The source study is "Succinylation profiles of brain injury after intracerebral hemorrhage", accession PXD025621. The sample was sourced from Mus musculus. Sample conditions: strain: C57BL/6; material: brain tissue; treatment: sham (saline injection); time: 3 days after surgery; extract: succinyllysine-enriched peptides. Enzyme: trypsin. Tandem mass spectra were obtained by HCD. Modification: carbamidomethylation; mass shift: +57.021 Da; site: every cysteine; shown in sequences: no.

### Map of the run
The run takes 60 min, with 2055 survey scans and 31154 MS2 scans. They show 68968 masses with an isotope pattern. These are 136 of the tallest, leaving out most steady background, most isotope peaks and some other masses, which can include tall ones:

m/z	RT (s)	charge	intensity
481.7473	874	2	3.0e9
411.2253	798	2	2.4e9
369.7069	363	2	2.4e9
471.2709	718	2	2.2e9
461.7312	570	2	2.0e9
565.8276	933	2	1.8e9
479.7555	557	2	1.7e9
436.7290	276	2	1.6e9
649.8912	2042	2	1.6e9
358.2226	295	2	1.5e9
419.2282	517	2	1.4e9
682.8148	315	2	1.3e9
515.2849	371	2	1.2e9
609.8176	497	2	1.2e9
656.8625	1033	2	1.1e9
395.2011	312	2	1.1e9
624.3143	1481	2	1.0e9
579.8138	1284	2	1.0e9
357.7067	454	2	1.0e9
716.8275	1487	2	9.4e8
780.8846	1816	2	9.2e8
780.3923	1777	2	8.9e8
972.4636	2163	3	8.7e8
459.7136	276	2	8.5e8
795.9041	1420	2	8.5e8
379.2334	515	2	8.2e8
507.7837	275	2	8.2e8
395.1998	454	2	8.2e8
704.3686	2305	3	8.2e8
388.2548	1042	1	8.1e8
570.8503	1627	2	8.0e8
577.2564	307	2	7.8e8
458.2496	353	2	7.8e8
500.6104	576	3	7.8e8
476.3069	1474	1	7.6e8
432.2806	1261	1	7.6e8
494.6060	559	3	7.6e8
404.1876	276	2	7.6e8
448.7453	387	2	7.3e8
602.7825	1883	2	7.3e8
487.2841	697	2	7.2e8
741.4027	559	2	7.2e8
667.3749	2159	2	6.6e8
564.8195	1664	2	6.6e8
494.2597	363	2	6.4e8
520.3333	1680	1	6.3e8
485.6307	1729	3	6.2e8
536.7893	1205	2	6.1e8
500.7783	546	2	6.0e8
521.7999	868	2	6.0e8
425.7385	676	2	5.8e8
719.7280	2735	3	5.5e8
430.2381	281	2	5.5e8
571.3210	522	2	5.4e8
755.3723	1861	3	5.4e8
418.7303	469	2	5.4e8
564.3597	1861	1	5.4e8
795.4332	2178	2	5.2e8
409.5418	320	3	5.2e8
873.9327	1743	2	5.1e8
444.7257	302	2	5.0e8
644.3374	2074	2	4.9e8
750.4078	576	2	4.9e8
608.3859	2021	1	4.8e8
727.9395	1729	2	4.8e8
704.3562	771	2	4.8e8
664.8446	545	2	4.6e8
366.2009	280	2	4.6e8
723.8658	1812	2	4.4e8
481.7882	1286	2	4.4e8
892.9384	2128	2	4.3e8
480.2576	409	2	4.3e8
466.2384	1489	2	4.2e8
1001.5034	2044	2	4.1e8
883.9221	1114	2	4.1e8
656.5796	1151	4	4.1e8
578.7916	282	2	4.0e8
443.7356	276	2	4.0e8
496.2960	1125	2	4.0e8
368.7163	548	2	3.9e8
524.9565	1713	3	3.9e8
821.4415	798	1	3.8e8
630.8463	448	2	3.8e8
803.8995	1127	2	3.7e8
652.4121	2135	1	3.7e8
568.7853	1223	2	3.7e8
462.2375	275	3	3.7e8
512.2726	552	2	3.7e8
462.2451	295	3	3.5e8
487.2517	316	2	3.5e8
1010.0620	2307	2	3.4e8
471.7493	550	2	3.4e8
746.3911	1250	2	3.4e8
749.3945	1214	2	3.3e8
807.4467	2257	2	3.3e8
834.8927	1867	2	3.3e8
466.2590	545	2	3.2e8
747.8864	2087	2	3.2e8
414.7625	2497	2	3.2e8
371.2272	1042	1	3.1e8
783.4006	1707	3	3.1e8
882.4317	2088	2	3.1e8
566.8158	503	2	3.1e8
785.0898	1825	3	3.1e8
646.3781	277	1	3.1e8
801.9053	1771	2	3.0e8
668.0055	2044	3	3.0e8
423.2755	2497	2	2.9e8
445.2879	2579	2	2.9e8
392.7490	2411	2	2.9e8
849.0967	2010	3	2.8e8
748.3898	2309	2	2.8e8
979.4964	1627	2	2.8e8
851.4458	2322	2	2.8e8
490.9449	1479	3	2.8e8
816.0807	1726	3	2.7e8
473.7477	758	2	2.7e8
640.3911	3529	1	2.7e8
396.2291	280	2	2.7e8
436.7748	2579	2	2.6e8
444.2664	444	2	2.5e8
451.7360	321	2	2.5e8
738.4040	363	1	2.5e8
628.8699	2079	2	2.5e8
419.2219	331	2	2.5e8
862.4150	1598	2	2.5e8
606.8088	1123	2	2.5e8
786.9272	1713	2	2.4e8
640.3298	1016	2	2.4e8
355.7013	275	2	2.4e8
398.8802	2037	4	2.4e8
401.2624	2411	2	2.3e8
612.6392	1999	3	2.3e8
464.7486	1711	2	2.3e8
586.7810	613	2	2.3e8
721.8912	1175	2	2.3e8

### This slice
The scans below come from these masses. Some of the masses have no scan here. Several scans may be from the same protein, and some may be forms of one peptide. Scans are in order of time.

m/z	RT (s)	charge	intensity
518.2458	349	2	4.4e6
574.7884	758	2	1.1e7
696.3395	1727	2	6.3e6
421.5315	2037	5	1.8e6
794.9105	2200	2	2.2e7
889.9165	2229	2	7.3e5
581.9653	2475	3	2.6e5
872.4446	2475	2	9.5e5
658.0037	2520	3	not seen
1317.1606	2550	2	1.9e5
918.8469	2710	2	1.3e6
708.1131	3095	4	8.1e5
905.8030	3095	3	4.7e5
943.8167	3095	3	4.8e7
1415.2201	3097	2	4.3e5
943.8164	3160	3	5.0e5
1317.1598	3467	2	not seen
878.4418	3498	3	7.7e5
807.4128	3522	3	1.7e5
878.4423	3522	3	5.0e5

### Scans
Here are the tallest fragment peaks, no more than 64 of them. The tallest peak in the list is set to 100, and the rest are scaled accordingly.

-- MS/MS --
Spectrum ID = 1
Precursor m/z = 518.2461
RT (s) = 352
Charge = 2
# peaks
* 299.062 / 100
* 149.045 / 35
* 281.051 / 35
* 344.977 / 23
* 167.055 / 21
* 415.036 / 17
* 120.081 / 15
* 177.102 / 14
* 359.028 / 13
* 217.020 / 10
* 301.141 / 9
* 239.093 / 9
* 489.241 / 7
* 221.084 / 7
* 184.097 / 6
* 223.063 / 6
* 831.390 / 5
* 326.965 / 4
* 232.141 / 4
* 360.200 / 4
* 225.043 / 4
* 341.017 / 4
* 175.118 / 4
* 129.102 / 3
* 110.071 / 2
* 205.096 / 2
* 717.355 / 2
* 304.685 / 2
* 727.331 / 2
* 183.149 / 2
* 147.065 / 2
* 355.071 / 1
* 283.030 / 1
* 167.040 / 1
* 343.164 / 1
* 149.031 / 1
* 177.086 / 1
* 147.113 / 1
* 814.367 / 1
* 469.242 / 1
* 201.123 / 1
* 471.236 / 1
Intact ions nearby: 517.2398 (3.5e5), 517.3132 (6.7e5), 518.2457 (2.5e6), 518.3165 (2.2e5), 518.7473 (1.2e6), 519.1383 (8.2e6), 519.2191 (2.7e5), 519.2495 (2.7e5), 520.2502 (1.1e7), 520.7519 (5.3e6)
Putative IDs:
1. GFNK[Succinyl]EQGR | moderate, 75%
Protein: Superoxide dismutase [Mn], mitochondrial (Sod2, P09671), if the peptide is right
Peak identities:
120.081  imm. F
175.118  y1
177.102  a2
205.096  b2
232.141  y2
360.200  y3
471.236  y4-18
489.241  y4
717.355  y5
814.367  y6-17
831.390  y6

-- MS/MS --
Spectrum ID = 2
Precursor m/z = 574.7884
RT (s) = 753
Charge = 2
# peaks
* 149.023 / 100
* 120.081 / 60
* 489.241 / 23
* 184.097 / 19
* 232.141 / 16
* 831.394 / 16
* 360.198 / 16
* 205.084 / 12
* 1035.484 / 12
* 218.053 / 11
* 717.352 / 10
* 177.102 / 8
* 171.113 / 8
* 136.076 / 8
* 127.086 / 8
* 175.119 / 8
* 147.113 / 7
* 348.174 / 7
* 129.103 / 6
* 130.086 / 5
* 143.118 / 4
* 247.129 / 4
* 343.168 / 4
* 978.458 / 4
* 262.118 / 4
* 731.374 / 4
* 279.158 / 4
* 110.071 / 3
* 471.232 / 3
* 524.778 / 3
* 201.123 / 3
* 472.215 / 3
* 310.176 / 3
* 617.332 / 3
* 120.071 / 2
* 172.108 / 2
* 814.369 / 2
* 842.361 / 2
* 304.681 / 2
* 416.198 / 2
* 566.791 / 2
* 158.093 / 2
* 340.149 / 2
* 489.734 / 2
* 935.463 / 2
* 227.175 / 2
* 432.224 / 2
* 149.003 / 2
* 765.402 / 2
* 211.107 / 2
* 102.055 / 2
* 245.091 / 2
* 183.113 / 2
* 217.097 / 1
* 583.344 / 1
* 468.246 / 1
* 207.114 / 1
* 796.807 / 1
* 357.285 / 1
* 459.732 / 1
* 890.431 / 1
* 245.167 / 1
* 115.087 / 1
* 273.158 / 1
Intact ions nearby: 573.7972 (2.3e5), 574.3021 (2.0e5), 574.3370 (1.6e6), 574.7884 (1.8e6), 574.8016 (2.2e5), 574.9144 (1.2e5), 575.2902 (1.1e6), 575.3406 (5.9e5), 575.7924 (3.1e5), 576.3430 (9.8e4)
Putative IDs:
1. LGFNK[Succinyl]EQGR | high, 90%
Protein: Superoxide dismutase [Mn], mitochondrial (Sod2, P09671)
Peak identities:
102.055  imm. E
120.081  imm. F
143.118  a2
158.093  y1-17
171.113  b2
175.119  y1
232.141  y2
262.118  int. FN
343.168  y3-17
360.198  y3
416.198  y6^2
432.224  b4
471.232  y4-18
472.215  y4-17
489.241  y4
489.734  y7^2
717.352  y5
814.369  y6-17
831.394  y6
978.458  y7
1035.484  y8

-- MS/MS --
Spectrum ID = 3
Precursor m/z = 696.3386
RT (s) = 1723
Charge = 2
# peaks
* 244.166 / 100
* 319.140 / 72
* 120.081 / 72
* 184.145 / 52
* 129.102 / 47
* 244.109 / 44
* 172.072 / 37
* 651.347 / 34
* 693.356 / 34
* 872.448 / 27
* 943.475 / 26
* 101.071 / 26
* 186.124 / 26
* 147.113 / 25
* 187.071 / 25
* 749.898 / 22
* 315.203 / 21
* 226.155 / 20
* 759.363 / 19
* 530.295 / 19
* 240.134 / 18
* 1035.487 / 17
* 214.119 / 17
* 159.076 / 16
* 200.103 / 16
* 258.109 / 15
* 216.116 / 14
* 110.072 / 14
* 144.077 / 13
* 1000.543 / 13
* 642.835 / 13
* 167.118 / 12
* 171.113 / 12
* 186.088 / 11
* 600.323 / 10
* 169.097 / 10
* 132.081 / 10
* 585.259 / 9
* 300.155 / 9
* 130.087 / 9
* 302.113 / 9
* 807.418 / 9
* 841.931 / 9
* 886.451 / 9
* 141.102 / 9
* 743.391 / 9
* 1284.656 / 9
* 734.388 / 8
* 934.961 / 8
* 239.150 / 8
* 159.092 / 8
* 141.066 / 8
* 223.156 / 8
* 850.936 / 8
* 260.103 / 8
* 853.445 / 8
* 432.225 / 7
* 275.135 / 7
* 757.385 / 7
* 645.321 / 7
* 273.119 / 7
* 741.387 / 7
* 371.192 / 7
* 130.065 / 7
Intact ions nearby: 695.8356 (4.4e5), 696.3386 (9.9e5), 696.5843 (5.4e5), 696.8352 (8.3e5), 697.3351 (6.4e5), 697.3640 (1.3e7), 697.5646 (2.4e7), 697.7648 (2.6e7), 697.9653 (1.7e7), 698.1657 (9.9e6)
Putative IDs:
1. GWLGFNK[Succinyl]EQGR | very low, 25%
Protein: Superoxide dismutase [Mn], mitochondrial (Sod2, P09671), if the peptide is right
Peak identities:
101.071  imm. Q
120.081  imm. F
159.092  imm. W
216.116  a2
244.109  b2
1035.487  y8

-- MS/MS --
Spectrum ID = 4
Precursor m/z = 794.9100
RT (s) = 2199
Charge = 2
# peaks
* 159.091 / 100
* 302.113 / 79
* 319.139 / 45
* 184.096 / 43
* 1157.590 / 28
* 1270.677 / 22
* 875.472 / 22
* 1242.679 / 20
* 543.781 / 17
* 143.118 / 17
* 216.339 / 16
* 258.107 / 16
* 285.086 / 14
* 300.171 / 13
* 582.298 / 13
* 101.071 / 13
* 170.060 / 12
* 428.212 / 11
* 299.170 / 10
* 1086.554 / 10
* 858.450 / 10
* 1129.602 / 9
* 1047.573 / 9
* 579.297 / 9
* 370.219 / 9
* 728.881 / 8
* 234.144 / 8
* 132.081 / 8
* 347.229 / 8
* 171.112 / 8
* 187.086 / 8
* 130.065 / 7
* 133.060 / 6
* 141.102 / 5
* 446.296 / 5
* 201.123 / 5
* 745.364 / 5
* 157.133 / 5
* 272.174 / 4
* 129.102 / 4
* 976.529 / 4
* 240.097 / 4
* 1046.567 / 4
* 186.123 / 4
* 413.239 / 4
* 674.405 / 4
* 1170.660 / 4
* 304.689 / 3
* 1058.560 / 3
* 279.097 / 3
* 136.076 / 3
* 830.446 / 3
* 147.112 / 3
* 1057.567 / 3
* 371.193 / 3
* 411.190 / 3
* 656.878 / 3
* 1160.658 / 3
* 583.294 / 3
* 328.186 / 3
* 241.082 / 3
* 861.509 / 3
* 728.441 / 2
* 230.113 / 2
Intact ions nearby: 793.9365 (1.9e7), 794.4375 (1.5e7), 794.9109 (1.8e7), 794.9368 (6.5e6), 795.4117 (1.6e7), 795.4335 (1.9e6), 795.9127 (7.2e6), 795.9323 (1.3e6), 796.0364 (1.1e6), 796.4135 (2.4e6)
Putative IDs:
1. NVRPDYLK[Succinyl]AIWN | high, 90%
Protein: Superoxide dismutase [Mn], mitochondrial (Sod2, P09671)
Peak identities:
133.060  y1
136.076  imm. Y
159.091  imm. W
186.123  a2
272.174  int. IW-28
279.097  int. DY
300.171  int. IW
302.113  y2-17
319.139  y2
370.219  b3
413.239  int. LK[Succinyl]A
543.781  b8^2
579.297  b9^2
582.298  b5
728.881  b11^2
745.364  b6
830.446  a7
858.450  b7
1058.560  a8
1086.554  b8
1129.602  a9
1157.590  b9
1242.679  a10
1270.677  b10

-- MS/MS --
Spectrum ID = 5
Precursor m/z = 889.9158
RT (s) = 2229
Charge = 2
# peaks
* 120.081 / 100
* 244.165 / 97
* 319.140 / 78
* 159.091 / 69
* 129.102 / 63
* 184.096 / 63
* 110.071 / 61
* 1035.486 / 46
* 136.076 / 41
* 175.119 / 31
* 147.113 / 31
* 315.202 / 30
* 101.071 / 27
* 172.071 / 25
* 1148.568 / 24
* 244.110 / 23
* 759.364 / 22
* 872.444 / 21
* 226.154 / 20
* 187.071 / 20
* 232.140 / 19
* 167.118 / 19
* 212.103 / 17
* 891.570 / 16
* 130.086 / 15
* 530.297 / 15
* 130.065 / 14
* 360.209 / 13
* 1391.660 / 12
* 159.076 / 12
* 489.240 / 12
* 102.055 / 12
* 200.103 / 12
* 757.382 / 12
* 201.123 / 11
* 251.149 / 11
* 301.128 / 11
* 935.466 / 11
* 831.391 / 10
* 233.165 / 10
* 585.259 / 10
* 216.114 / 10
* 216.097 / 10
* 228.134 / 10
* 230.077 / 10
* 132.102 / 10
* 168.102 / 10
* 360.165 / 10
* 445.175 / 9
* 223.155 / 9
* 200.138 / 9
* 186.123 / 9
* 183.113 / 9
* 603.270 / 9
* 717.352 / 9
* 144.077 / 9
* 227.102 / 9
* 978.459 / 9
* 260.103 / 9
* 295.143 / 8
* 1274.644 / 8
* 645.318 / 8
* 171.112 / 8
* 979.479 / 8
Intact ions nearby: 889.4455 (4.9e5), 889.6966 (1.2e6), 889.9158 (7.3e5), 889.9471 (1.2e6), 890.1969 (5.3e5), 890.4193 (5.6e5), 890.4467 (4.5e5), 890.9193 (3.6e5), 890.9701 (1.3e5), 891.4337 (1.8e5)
Against scan 2, this peptide measures about 630.25 Da heavier. Shared peaks include that scan's y1, y2, y4, y5, y6, y7 and y8.
Putative IDs:
1. GSGWGWLGFNK[Succinyl]EQGR | high, 90%
Protein: Superoxide dismutase [Mn], mitochondrial (Sod2, P09671)
Peak identities:
101.071  imm. Q
102.055  imm. E
120.081  imm. F
159.091  imm. W
175.119  y1
232.140  y2
301.128  int. GWG
319.140  int. GFN
445.175  b5
489.240  y4
717.352  y5
831.391  y6
978.459  y7
1035.486  y8
1148.568  y9
1391.660  y11

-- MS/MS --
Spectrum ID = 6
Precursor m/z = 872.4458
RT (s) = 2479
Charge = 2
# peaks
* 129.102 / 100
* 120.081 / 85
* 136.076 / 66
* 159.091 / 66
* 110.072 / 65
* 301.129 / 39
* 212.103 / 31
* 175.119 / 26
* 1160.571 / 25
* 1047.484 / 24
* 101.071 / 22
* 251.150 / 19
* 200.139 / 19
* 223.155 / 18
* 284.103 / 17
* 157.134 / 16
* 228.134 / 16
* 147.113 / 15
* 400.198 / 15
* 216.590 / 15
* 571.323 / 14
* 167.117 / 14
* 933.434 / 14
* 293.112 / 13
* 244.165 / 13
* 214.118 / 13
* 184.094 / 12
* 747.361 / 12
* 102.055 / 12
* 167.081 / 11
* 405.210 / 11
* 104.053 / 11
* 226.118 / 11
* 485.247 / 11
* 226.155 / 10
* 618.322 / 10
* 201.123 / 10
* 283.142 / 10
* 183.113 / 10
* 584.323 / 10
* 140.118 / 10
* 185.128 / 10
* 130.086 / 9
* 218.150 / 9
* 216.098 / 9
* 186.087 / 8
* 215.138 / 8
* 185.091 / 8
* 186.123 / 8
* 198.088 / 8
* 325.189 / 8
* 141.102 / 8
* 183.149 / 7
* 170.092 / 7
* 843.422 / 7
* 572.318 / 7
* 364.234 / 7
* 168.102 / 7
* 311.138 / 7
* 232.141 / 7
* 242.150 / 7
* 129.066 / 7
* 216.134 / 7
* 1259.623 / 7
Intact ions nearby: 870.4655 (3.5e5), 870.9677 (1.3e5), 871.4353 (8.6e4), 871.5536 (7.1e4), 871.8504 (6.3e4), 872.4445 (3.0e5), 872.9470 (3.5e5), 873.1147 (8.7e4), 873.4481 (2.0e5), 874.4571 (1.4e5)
Putative IDs:
1. AIWNVINWENVTER | very high, 99%
Protein: Superoxide dismutase [Mn], mitochondrial (Sod2, P09671)
Peak identities:
102.055  imm. E
157.134  a2
159.091  imm. W
167.117  b2-18
175.119  y1
185.128  b2
400.198  int. WNV
405.210  y3
485.247  b4
584.323  b5
618.322  y5
747.361  y6
933.434  y7
1047.484  y8
1160.571  y9
1259.623  y10

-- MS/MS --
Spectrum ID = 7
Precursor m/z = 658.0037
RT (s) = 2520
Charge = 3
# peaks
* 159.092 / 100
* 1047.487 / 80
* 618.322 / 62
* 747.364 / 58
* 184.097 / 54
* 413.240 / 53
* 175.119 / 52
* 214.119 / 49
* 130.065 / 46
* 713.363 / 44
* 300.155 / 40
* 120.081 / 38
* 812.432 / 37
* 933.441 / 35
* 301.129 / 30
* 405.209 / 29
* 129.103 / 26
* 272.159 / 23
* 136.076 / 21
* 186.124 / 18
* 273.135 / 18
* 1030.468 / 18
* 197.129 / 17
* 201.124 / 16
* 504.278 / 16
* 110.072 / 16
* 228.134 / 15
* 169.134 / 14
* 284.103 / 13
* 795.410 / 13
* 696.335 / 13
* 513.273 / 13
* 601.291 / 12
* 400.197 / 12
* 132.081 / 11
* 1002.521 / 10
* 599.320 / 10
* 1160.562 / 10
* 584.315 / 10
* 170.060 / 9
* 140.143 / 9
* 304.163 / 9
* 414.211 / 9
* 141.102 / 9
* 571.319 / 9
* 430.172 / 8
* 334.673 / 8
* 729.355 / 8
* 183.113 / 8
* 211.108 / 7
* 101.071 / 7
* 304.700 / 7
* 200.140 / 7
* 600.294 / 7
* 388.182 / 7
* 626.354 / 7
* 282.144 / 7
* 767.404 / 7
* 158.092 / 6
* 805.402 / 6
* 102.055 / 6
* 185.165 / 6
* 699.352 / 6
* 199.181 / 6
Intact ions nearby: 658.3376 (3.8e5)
Against scan 6, this peptide measures about 228.11 Da heavier. Shared peaks include scan 6's y1, y3, y5, y6, y7, y8 and y9. Shifted by that mass: scan 6's b2 to 413.240 (b3 here), b4 to 713.363 (b5 here), b5 to 812.432 (b6 here).
Putative IDs:
1. K[Succinyl]AIWNVINWENVTER | high, 90%
Protein: Superoxide dismutase [Mn], mitochondrial (Sod2, P09671)
Peak identities:
102.055  imm. E
158.092  y1-17
159.092  imm. W
175.119  y1
186.124  int. NV-28
200.140  int. IN-28
201.124  a1
214.119  int. NV
228.134  int. IN
272.159  a2
273.135  int. WN-28
282.144  b2-18
300.155  b2
301.129  int. WN
304.163  y2
388.182  y3-17
400.197  int. WNV
405.209  y3
413.240  b3
414.211  int. IWN
430.172  int. NWE
504.278  y4
599.320  b4
601.291  y5-17
618.322  y5
696.335  b5-17
713.363  b5
729.355  y6-18
747.364  y6
795.410  b6-17
812.432  b6
933.441  y7
1030.468  y8-17
1047.487  y8
1160.562  y9

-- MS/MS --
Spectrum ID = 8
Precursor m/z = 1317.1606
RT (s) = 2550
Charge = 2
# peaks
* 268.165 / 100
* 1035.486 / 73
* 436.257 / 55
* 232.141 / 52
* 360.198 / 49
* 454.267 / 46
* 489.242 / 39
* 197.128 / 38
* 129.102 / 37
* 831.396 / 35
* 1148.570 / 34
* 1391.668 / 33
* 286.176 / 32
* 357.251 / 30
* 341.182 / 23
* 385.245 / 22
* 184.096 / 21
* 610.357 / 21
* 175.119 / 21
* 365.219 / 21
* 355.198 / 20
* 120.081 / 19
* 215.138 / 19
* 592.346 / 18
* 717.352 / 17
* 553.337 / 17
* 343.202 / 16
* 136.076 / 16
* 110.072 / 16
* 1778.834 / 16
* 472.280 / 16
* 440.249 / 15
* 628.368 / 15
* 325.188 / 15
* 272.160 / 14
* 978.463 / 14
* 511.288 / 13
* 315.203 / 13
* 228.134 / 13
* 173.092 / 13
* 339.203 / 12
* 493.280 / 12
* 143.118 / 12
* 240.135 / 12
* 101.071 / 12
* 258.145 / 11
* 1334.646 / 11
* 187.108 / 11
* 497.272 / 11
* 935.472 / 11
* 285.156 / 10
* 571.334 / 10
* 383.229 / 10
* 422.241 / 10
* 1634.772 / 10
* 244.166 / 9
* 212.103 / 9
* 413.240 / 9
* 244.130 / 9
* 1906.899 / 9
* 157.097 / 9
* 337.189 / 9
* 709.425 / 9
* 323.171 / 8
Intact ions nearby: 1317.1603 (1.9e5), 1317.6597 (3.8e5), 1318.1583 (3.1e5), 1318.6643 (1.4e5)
Relative to scan 5, the neutral mass is about 854.49 Da heavier. The peaks in common include scan 5's y2, y4, y5, y6, y7, y8, y9 and y11.
Putative IDs:
1. LTAVSVGVQGSGWGWLGFNK[Succinyl]EQGR | very high, 99%
Protein: Superoxide dismutase [Mn], mitochondrial (Sod2, P09671)
Peak identities:
101.071  imm. Q
120.081  imm. F
129.102  int. VG-28
157.097  int. VG
173.092  int. TA
175.119  y1
187.108  int. VS
197.128  b2-18
215.138  b2
228.134  int. VQ
232.141  y2
240.135  int. AVS-18
244.130  int. SVG
258.145  int. AVS
268.165  b3-18
272.160  int. TAV
285.156  int. GVQ
286.176  b3
357.251  a4
360.198  y3
385.245  b4
454.267  b5-18
472.280  b5
489.242  y4
553.337  b6-18
610.357  b7-18
628.368  b7
709.425  b8-18
717.352  y5
831.396  y6
978.463  y7
1035.486  y8
1148.570  y9
1334.646  y10
1391.668  y11
1634.772  y13
1778.834  y15
1906.899  y16

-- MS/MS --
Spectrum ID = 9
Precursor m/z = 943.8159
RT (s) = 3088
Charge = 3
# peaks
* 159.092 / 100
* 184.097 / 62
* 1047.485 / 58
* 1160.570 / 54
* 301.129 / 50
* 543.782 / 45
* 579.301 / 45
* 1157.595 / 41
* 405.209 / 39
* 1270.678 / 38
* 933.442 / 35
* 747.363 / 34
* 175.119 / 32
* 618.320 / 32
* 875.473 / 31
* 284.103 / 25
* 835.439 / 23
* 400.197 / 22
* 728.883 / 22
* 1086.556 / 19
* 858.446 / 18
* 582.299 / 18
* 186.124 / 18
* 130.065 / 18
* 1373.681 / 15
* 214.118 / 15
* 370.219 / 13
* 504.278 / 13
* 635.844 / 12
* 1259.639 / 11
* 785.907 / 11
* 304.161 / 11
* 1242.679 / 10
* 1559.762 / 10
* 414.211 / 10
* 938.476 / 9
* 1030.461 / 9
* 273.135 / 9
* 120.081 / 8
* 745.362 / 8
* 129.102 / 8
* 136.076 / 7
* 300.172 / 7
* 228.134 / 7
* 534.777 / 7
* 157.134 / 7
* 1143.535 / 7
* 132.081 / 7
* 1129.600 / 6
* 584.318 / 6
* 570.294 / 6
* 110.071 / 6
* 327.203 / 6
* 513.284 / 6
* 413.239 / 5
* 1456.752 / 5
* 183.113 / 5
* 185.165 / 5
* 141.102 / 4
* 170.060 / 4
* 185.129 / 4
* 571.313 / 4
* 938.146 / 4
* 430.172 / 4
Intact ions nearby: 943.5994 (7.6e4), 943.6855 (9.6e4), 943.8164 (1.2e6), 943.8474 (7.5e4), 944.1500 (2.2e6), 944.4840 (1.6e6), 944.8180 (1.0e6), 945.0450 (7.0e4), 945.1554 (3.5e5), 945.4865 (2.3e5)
Compared with scan 7, this peptide measures about 857.44 Da heavier. Recurring here: scan 7's y2, y3, y4, y5, y6, y7, y8 and y9. Moved by the same mass: that scan's b2 to 1157.595 (b9 here), b3 to 1270.678 (b10 here), b4 to 1456.752 (b11 here).
Putative IDs:
1. NVRPDYLK[Succinyl]AIWNVINWENVTER | very high, 99%
Protein: Superoxide dismutase [Mn], mitochondrial (Sod2, P09671)
Peak identities:
136.076  imm. Y
157.134  int. AI-28
159.092  imm. W
175.119  y1
185.129  int. AI
186.124  a2
214.118  b2
228.134  int. IN
273.135  int. WN-28
300.172  int. IW
301.129  int. WN
304.161  y2
327.203  int. NVI
370.219  b3
400.197  int. WNV
405.209  y3
413.239  int. LK[Succinyl]A
414.211  int. IWN
430.172  int. NWE
504.278  y4
513.284  int. IWNV
534.777  b8-18^2
543.782  b8^2
570.294  b9-18^2
579.301  b9^2
582.299  b5
618.320  y5
635.844  b10^2
728.883  b11^2
745.362  b6
747.363  y6
785.907  b12^2
835.439  b13^2
858.446  b7
933.442  y7
938.146  parent-17^3
938.476  parent-17^3 M+1
1030.461  y8-17
1047.485  y8
1086.556  b8
1129.600  a9
1143.535  y9-17
1157.595  b9
1160.570  y9
1242.679  a10
1259.639  y10
1270.678  b10
1373.681  y11
1456.752  b11
1559.762  y12

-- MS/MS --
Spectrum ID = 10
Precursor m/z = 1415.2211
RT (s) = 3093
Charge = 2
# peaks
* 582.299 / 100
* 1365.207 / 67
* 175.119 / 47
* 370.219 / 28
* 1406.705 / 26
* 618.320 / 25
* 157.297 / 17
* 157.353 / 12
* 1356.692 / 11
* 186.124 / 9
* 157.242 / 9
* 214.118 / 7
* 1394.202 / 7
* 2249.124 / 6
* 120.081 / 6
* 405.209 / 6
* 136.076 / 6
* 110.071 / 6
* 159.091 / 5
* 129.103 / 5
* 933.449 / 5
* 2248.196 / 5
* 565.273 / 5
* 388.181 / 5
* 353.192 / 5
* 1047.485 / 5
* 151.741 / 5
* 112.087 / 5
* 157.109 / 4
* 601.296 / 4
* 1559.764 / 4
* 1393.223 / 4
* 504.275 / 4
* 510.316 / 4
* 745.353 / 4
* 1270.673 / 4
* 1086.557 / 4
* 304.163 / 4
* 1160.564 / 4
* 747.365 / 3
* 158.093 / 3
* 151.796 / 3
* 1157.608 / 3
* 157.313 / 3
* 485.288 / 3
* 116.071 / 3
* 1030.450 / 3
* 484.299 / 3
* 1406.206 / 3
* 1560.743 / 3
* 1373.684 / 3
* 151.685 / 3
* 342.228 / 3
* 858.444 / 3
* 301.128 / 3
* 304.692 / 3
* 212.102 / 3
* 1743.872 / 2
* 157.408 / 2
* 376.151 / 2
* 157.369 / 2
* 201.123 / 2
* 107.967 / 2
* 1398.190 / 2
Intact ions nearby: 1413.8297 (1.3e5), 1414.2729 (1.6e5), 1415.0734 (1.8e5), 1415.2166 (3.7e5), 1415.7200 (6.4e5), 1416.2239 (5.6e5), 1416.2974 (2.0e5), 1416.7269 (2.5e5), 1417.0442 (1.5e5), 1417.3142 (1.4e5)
Same neutral mass as scan 9, at another charge and at about the same time. The peaks in common include scan 9's y4, y5, y6, y7, y8, y9, y11 and y12.
Putative IDs:
1. NVRPDYLK[Succinyl]AIWNVINWENVTER | very high, 99%
Protein: Superoxide dismutase [Mn], mitochondrial (Sod2, P09671)
Peak identities:
112.087  imm. R-17
136.076  imm. Y
157.109  y1-18
158.093  y1-17
159.091  imm. W
175.119  y1
186.124  a2
201.123  int. VT
214.118  b2
301.128  int. WN
304.163  y2
342.228  a3
353.192  b3-17
370.219  b3
376.151  int. PDY
388.181  y3-17
405.209  y3
504.275  y4
565.273  b5-17
582.299  b5
601.296  y5-17
618.320  y5
745.353  b6
747.365  y6
858.444  b7
933.449  y7
1030.450  y8-17
1047.485  y8
1086.557  b8
1157.608  b9
1160.564  y9
1270.673  b10
1373.684  y11
1406.206  parent-18^2
1406.705  parent-17^2
1559.764  y12
1743.872  y14

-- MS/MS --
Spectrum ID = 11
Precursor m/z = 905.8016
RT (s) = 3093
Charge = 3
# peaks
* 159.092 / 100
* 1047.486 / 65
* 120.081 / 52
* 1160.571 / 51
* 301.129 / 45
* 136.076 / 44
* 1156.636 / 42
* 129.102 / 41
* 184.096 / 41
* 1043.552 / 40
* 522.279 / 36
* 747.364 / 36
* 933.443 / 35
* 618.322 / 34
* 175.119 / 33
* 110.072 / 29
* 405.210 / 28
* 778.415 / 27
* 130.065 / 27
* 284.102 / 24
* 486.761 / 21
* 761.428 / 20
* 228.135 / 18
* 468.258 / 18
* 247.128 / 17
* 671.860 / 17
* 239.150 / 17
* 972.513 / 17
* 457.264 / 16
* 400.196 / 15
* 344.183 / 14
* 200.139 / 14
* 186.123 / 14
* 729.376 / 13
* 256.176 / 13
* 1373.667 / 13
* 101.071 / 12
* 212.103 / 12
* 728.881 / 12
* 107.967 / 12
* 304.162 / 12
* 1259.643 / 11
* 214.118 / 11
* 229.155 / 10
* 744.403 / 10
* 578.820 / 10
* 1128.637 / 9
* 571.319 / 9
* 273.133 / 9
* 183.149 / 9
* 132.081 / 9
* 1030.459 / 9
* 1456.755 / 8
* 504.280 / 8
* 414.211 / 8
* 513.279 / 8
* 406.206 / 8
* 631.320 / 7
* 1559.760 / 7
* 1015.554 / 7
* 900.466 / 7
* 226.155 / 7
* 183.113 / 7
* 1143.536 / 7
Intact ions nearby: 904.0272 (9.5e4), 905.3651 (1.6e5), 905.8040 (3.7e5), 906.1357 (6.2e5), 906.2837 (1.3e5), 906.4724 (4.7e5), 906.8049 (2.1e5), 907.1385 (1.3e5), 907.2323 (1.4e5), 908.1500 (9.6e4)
Compared with scan 9, this peptide measures about 114.04 Da lighter. The two peak together, so the shorter may have broken off the longer in the ion source. Recurring here: scan 9's y4, y5, y6, y7, y8, y9, y10 and y12. Shifted by that mass: scan 9's b3 to 256.176 (b2 here), b5 to 468.258 (b4 here), b6 to 631.320 (b5 here), b7 to 744.403 (b6 here), b8 to 972.513 (b7 here).
Putative IDs:
1. VRPDYLK[Succinyl]AIWNVINWENVTER | high, 90%
Protein: Superoxide dismutase [Mn], mitochondrial (Sod2, P09671)
Peak identities:
120.081  b2-17^2
136.076  imm. Y
159.092  imm. W
175.119  y1
186.123  int. NV-28
200.139  int. IN-28
214.118  int. NV
228.135  int. IN
239.150  b2-17
256.176  b2
273.133  int. WN-28
301.129  int. WN
304.162  y2
400.196  int. WNV
405.210  y3
414.211  int. IWN
468.258  b4
486.761  b7^2
504.280  y4
513.279  b8-18^2
522.279  b8^2
578.820  b9^2
618.322  y5
631.320  b5
671.860  b10^2
728.881  b11^2
729.376  b11^2 M+1
744.403  b6
747.364  y6
778.415  b12^2
933.443  y7
972.513  b7
1015.554  a8
1030.459  y8-17
1043.552  b8
1047.486  y8
1128.637  a9
1143.536  y9-17
1156.636  b9
1160.571  y9
1259.643  y10
1456.755  b11
1559.760  y12

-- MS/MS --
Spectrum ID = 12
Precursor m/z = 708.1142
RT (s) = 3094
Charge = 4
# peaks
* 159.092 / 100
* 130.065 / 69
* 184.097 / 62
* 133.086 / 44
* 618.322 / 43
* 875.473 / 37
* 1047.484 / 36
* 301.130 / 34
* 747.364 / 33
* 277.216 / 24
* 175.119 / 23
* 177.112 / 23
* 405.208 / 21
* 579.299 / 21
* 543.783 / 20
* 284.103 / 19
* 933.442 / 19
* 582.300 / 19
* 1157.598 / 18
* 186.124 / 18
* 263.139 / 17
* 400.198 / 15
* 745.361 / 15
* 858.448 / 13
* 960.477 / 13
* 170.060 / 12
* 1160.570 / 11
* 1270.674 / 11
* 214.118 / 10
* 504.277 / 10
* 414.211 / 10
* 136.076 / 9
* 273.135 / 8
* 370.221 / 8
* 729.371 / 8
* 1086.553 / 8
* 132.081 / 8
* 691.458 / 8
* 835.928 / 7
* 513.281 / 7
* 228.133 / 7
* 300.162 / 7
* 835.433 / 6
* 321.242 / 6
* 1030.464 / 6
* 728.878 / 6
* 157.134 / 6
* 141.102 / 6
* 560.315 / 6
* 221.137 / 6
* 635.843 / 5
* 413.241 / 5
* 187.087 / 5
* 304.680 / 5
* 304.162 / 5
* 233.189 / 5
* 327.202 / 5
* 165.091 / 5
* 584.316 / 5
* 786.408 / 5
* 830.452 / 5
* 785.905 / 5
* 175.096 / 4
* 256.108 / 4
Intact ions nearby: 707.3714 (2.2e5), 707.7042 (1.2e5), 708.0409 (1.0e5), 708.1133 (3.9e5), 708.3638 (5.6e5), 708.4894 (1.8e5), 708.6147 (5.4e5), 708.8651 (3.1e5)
The same neutral mass as scan 10, in a different charge state and at about the same time. Shared peaks include that scan's y2, y3, y4, y5, y6, y7, y8 and y9.
Putative IDs:
1. NVRPDYLK[Succinyl]AIWNVINWENVTER | very high, 99%
Protein: Superoxide dismutase [Mn], mitochondrial (Sod2, P09671)
Peak identities:
136.076  imm. Y
159.092  imm. W
175.119  y1
186.124  a2
214.118  b2
228.133  int. IN
273.135  int. WN-28
301.130  int. WN
304.162  y2
327.202  int. NVI
370.221  b3
400.198  int. WNV
405.208  y3
413.241  int. LK[Succinyl]A
414.211  int. IWN
504.277  y4
513.281  int. IWNV
543.783  b8^2
579.299  b9^2
582.300  b5
618.322  y5
635.843  b10^2
728.878  b11^2
745.361  b6
747.364  y6
785.905  b12^2
786.408  b12^2 M+1
830.452  a7
835.433  b13^2
835.928  b13^2 M+1
858.448  b7
933.442  y7
1030.464  y8-17
1047.484  y8
1086.553  b8
1157.598  b9
1160.570  y9
1270.674  b10

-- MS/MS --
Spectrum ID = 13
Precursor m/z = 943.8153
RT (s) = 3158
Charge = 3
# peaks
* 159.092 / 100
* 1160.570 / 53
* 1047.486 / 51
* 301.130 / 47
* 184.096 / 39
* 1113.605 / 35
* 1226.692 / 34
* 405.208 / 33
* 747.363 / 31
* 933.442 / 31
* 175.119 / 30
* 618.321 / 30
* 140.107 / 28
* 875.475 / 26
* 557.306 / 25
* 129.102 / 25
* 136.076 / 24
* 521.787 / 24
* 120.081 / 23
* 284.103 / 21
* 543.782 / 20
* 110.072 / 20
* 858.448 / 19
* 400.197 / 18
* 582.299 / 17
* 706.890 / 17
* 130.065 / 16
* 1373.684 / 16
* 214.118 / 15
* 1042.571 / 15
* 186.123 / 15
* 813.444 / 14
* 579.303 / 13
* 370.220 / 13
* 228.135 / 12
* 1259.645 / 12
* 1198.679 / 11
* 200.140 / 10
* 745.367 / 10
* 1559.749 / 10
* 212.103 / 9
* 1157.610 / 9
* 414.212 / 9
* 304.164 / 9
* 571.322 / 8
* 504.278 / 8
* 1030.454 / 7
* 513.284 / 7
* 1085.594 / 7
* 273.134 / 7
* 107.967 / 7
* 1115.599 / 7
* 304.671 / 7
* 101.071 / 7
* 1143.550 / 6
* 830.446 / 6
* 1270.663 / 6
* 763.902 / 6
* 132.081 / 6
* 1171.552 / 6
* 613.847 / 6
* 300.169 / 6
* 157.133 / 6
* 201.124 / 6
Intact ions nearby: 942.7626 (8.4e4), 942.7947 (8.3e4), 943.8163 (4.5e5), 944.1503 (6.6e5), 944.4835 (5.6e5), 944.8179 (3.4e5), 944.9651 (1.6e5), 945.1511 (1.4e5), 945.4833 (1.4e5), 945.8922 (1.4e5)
Same precursor as scan 9. The peaks in common include that scan's y5, y6, y7, y8, y9, y10, y11 and y12.
Putative IDs:
1. NVRPDYLK[Succinyl]AIWNVINWENVTER | very high, 99%
Protein: Superoxide dismutase [Mn], mitochondrial (Sod2, P09671)
Peak identities:
136.076  imm. Y
159.092  imm. W
175.119  y1
186.123  a2
200.140  int. IN-28
201.124  int. VT
214.118  b2
228.135  int. IN
273.134  int. WN-28
300.169  int. IW
301.130  int. WN
304.164  y2
370.220  b3
400.197  int. WNV
405.208  y3
414.212  int. IWN
504.278  y4
513.284  int. IWNV
543.782  b8^2
579.303  b9^2
582.299  b5
618.321  y5
745.367  b6
747.363  y6
858.448  b7
933.442  y7
1030.454  y8-17
1047.486  y8
1143.550  y9-17
1160.570  y9
1259.645  y10
1373.684  y11
1559.749  y12

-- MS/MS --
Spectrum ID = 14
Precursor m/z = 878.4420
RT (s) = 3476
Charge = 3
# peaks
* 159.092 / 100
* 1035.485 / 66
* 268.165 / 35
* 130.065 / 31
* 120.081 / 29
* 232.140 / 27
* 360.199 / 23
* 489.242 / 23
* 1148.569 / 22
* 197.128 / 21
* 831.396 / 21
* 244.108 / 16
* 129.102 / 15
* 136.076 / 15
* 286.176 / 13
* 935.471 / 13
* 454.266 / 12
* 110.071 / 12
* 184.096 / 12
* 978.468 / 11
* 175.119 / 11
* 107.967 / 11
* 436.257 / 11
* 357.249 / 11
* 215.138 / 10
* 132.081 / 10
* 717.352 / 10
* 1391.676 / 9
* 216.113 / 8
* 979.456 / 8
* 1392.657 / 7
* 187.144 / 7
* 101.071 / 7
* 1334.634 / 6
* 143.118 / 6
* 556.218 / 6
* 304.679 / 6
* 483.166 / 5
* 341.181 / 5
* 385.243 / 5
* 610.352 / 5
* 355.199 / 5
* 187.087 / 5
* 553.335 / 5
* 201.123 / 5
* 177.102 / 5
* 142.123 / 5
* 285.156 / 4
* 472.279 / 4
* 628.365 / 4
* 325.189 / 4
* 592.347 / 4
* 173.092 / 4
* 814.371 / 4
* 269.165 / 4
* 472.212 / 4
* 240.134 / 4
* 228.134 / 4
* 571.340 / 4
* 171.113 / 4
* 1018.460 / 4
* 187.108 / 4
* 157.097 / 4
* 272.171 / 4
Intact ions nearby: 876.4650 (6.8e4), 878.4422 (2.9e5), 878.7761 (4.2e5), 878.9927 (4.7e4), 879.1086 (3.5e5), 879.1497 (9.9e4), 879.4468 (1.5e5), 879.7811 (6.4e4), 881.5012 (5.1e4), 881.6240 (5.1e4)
The same neutral mass as scan 8, at another charge, but 15 min later. Shared peaks include scan 8's y4, y5, y6, y7, y8, y9, y10 and y11.
Putative IDs:
1. LTAVSVGVQGSGWGWLGFNK[Succinyl]EQGR | very high, 99%
Protein: Superoxide dismutase [Mn], mitochondrial (Sod2, P09671)
Peak identities:
101.071  imm. Q
120.081  imm. F
129.102  int. VG-28
143.118  int. AV-28
157.097  int. VG
159.092  imm. W
171.113  int. AV
173.092  int. TA
175.119  y1
187.108  int. VS
187.144  a2
197.128  b2-18
215.138  b2
216.113  int. GW-28
228.134  int. VQ
232.140  y2
244.108  int. GW
268.165  b3-18
285.156  int. GVQ
286.176  b3
357.249  a4
360.199  y3
385.243  b4
454.266  b5-18
472.212  y4-17
472.279  b5
489.242  y4
553.335  b6-18
571.340  b6
610.352  b7-18
628.365  b7
717.352  y5
814.371  y6-17
831.396  y6
978.468  y7
1018.460  y8-17
1035.485  y8
1148.569  y9
1334.634  y10
1391.676  y11

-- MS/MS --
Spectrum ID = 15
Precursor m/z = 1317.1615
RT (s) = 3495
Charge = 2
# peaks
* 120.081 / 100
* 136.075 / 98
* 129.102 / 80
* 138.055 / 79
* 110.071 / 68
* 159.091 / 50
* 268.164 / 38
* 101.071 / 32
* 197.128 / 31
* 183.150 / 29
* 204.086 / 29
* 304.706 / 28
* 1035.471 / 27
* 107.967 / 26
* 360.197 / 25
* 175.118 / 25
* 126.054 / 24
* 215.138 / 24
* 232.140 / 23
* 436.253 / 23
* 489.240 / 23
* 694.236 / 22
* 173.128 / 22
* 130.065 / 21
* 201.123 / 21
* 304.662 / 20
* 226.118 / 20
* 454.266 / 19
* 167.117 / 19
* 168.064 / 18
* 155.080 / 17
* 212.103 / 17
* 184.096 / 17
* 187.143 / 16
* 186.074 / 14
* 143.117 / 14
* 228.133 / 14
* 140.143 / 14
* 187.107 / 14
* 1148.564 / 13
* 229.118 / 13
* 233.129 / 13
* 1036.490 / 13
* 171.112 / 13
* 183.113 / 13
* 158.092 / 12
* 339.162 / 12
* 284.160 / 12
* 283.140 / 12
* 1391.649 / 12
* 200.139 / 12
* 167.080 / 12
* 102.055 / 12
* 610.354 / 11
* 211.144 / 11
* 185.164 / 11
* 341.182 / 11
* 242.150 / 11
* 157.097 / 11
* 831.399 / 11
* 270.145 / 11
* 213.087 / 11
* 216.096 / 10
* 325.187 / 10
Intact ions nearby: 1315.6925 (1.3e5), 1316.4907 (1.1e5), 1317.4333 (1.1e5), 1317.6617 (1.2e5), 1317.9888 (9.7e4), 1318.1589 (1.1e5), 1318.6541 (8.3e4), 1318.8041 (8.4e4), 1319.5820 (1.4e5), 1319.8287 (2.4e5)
Same precursor as scan 8, but 16 min later. The peaks in common include scan 8's b2, y1, y2, y3, y4, y6, y8 and y9.
Putative IDs:
1. LTAVSVGVQGSGWGWLGFNK[Succinyl]EQGR | high, 90%
Protein: Superoxide dismutase [Mn], mitochondrial (Sod2, P09671)
Peak identities:
101.071  imm. Q
102.055  imm. E
120.081  imm. F
158.092  y1-17
159.091  imm. W
175.118  y1
187.143  a2
197.128  b2-18
215.138  b2
232.140  y2
268.164  b3-18
360.197  y3
454.266  b5-18
489.240  y4
610.354  b7-18
831.399  y6
1035.471  y8
1148.564  y9

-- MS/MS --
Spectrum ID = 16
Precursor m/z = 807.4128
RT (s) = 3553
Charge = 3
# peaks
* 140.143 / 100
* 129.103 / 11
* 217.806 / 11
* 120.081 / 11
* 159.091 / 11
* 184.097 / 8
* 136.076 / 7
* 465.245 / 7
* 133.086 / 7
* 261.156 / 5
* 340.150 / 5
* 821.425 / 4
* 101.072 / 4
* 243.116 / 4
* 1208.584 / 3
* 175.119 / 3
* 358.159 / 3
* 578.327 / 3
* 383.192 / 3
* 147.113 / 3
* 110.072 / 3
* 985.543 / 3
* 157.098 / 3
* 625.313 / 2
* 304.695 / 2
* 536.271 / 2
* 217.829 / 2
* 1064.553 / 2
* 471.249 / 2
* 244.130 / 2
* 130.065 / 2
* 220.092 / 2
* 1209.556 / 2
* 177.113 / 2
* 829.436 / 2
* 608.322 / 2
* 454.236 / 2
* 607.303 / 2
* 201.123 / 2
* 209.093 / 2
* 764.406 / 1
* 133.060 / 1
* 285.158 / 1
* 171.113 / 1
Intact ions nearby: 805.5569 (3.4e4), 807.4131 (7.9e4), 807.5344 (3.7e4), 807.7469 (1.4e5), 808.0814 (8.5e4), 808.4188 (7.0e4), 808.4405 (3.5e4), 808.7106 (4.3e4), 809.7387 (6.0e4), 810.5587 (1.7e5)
Putative IDs:
1. EK[Succinyl]LTAVSVGVQGSGWGWLGFNK | high, 90%
Protein: Superoxide dismutase [Mn], mitochondrial (Sod2, P09671)
Peak identities:
101.072  imm. Q
120.081  imm. F
129.103  y1-18
147.113  y1
159.091  imm. W
244.130  y2-17
261.156  y2
285.158  int. GVQ
340.150  b2-18
358.159  b2
465.245  y4
471.249  b3
578.327  y5
625.313  b5-18
764.406  y6
821.425  y7
829.436  b7
1208.584  y11

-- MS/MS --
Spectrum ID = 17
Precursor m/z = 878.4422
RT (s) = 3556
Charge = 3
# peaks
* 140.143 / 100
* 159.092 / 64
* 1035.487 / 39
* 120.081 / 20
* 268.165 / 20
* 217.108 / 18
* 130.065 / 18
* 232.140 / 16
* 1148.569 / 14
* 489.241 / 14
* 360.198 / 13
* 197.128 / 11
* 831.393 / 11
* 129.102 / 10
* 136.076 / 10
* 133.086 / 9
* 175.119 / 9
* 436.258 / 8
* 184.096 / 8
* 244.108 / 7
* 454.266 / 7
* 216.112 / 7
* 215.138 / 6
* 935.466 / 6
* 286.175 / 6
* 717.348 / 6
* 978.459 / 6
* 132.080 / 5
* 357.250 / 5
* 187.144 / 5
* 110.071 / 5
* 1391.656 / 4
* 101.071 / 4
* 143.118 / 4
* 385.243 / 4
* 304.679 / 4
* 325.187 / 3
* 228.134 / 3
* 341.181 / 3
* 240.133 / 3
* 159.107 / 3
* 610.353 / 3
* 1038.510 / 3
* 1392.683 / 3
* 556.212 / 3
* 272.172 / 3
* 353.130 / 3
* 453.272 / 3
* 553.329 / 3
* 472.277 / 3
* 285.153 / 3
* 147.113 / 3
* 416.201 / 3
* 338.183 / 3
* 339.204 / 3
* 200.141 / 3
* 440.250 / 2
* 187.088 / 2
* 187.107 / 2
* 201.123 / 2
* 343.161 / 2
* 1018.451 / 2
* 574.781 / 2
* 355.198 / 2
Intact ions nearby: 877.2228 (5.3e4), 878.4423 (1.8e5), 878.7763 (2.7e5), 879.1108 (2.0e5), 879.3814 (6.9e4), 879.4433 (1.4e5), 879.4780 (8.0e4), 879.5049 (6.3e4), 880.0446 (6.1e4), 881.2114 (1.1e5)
Same precursor as scan 14. The peaks in common include that scan's y3, y4, y5, y6, y7, y8, y9 and y11.
Putative IDs:
1. LTAVSVGVQGSGWGWLGFNK[Succinyl]EQGR | very high, 99%
Protein: Superoxide dismutase [Mn], mitochondrial (Sod2, P09671)
Peak identities:
101.071  imm. Q
120.081  imm. F
159.092  imm. W
175.119  y1
187.107  int. VS
187.144  a2
197.128  b2-18
200.141  int. VQ-28
215.138  b2
216.112  int. GW-28
228.134  int. VQ
232.140  y2
244.108  int. GW
268.165  b3-18
285.153  int. GVQ
286.175  b3
343.161  int. NK[Succinyl]
357.250  a4
360.198  y3
385.243  b4
416.201  y6^2
454.266  b5-18
472.277  b5
489.241  y4
553.329  b6-18
574.781  y9^2
610.353  b7-18
717.348  y5
831.393  y6
978.459  y7
1018.451  y8-17
1035.487  y8
1148.569  y9
1391.656  y11

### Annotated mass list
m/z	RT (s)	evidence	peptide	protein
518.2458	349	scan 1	GFNK[Succinyl]EQGR (uncertain)	Sod2, if the peptide is right
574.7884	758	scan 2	LGFNK[Succinyl]EQGR	Sod2
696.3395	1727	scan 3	GWLGFNK[Succinyl]EQGR (only a guess)	Sod2, if the peptide is right
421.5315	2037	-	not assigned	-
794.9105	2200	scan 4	NVRPDYLK[Succinyl]AIWN	Sod2
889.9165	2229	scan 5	GSGWGWLGFNK[Succinyl]EQGR	Sod2
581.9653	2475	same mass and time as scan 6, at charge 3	AIWNVINWENVTER	Sod2
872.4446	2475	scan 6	AIWNVINWENVTER	Sod2
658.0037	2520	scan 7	K[Succinyl]AIWNVINWENVTER	Sod2
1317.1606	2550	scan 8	LTAVSVGVQGSGWGWLGFNK[Succinyl]EQGR	Sod2
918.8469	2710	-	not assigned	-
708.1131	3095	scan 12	NVRPDYLK[Succinyl]AIWNVINWENVTER	Sod2
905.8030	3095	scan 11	VRPDYLK[Succinyl]AIWNVINWENVTER	Sod2
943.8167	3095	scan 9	NVRPDYLK[Succinyl]AIWNVINWENVTER	Sod2
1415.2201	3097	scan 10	NVRPDYLK[Succinyl]AIWNVINWENVTER	Sod2
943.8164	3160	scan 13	NVRPDYLK[Succinyl]AIWNVINWENVTER	Sod2
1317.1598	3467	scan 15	LTAVSVGVQGSGWGWLGFNK[Succinyl]EQGR	Sod2
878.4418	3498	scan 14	LTAVSVGVQGSGWGWLGFNK[Succinyl]EQGR	Sod2
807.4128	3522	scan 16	EK[Succinyl]LTAVSVGVQGSGWGWLGFNK	Sod2
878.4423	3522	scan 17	LTAVSVGVQGSGWGWLGFNK[Succinyl]EQGR	Sod2

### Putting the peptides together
- Scans 2, 4, 5, 6, 7, 8, 9, 10, 11, 12, 13, 14, 15, 16 and 17: 9 peptides of Superoxide dismutase [Mn], mitochondrial (Sod2, P09671). These scans cover residues 133-158 and 195-216 of its 222 residues. Scans 1 and 3 may belong here too.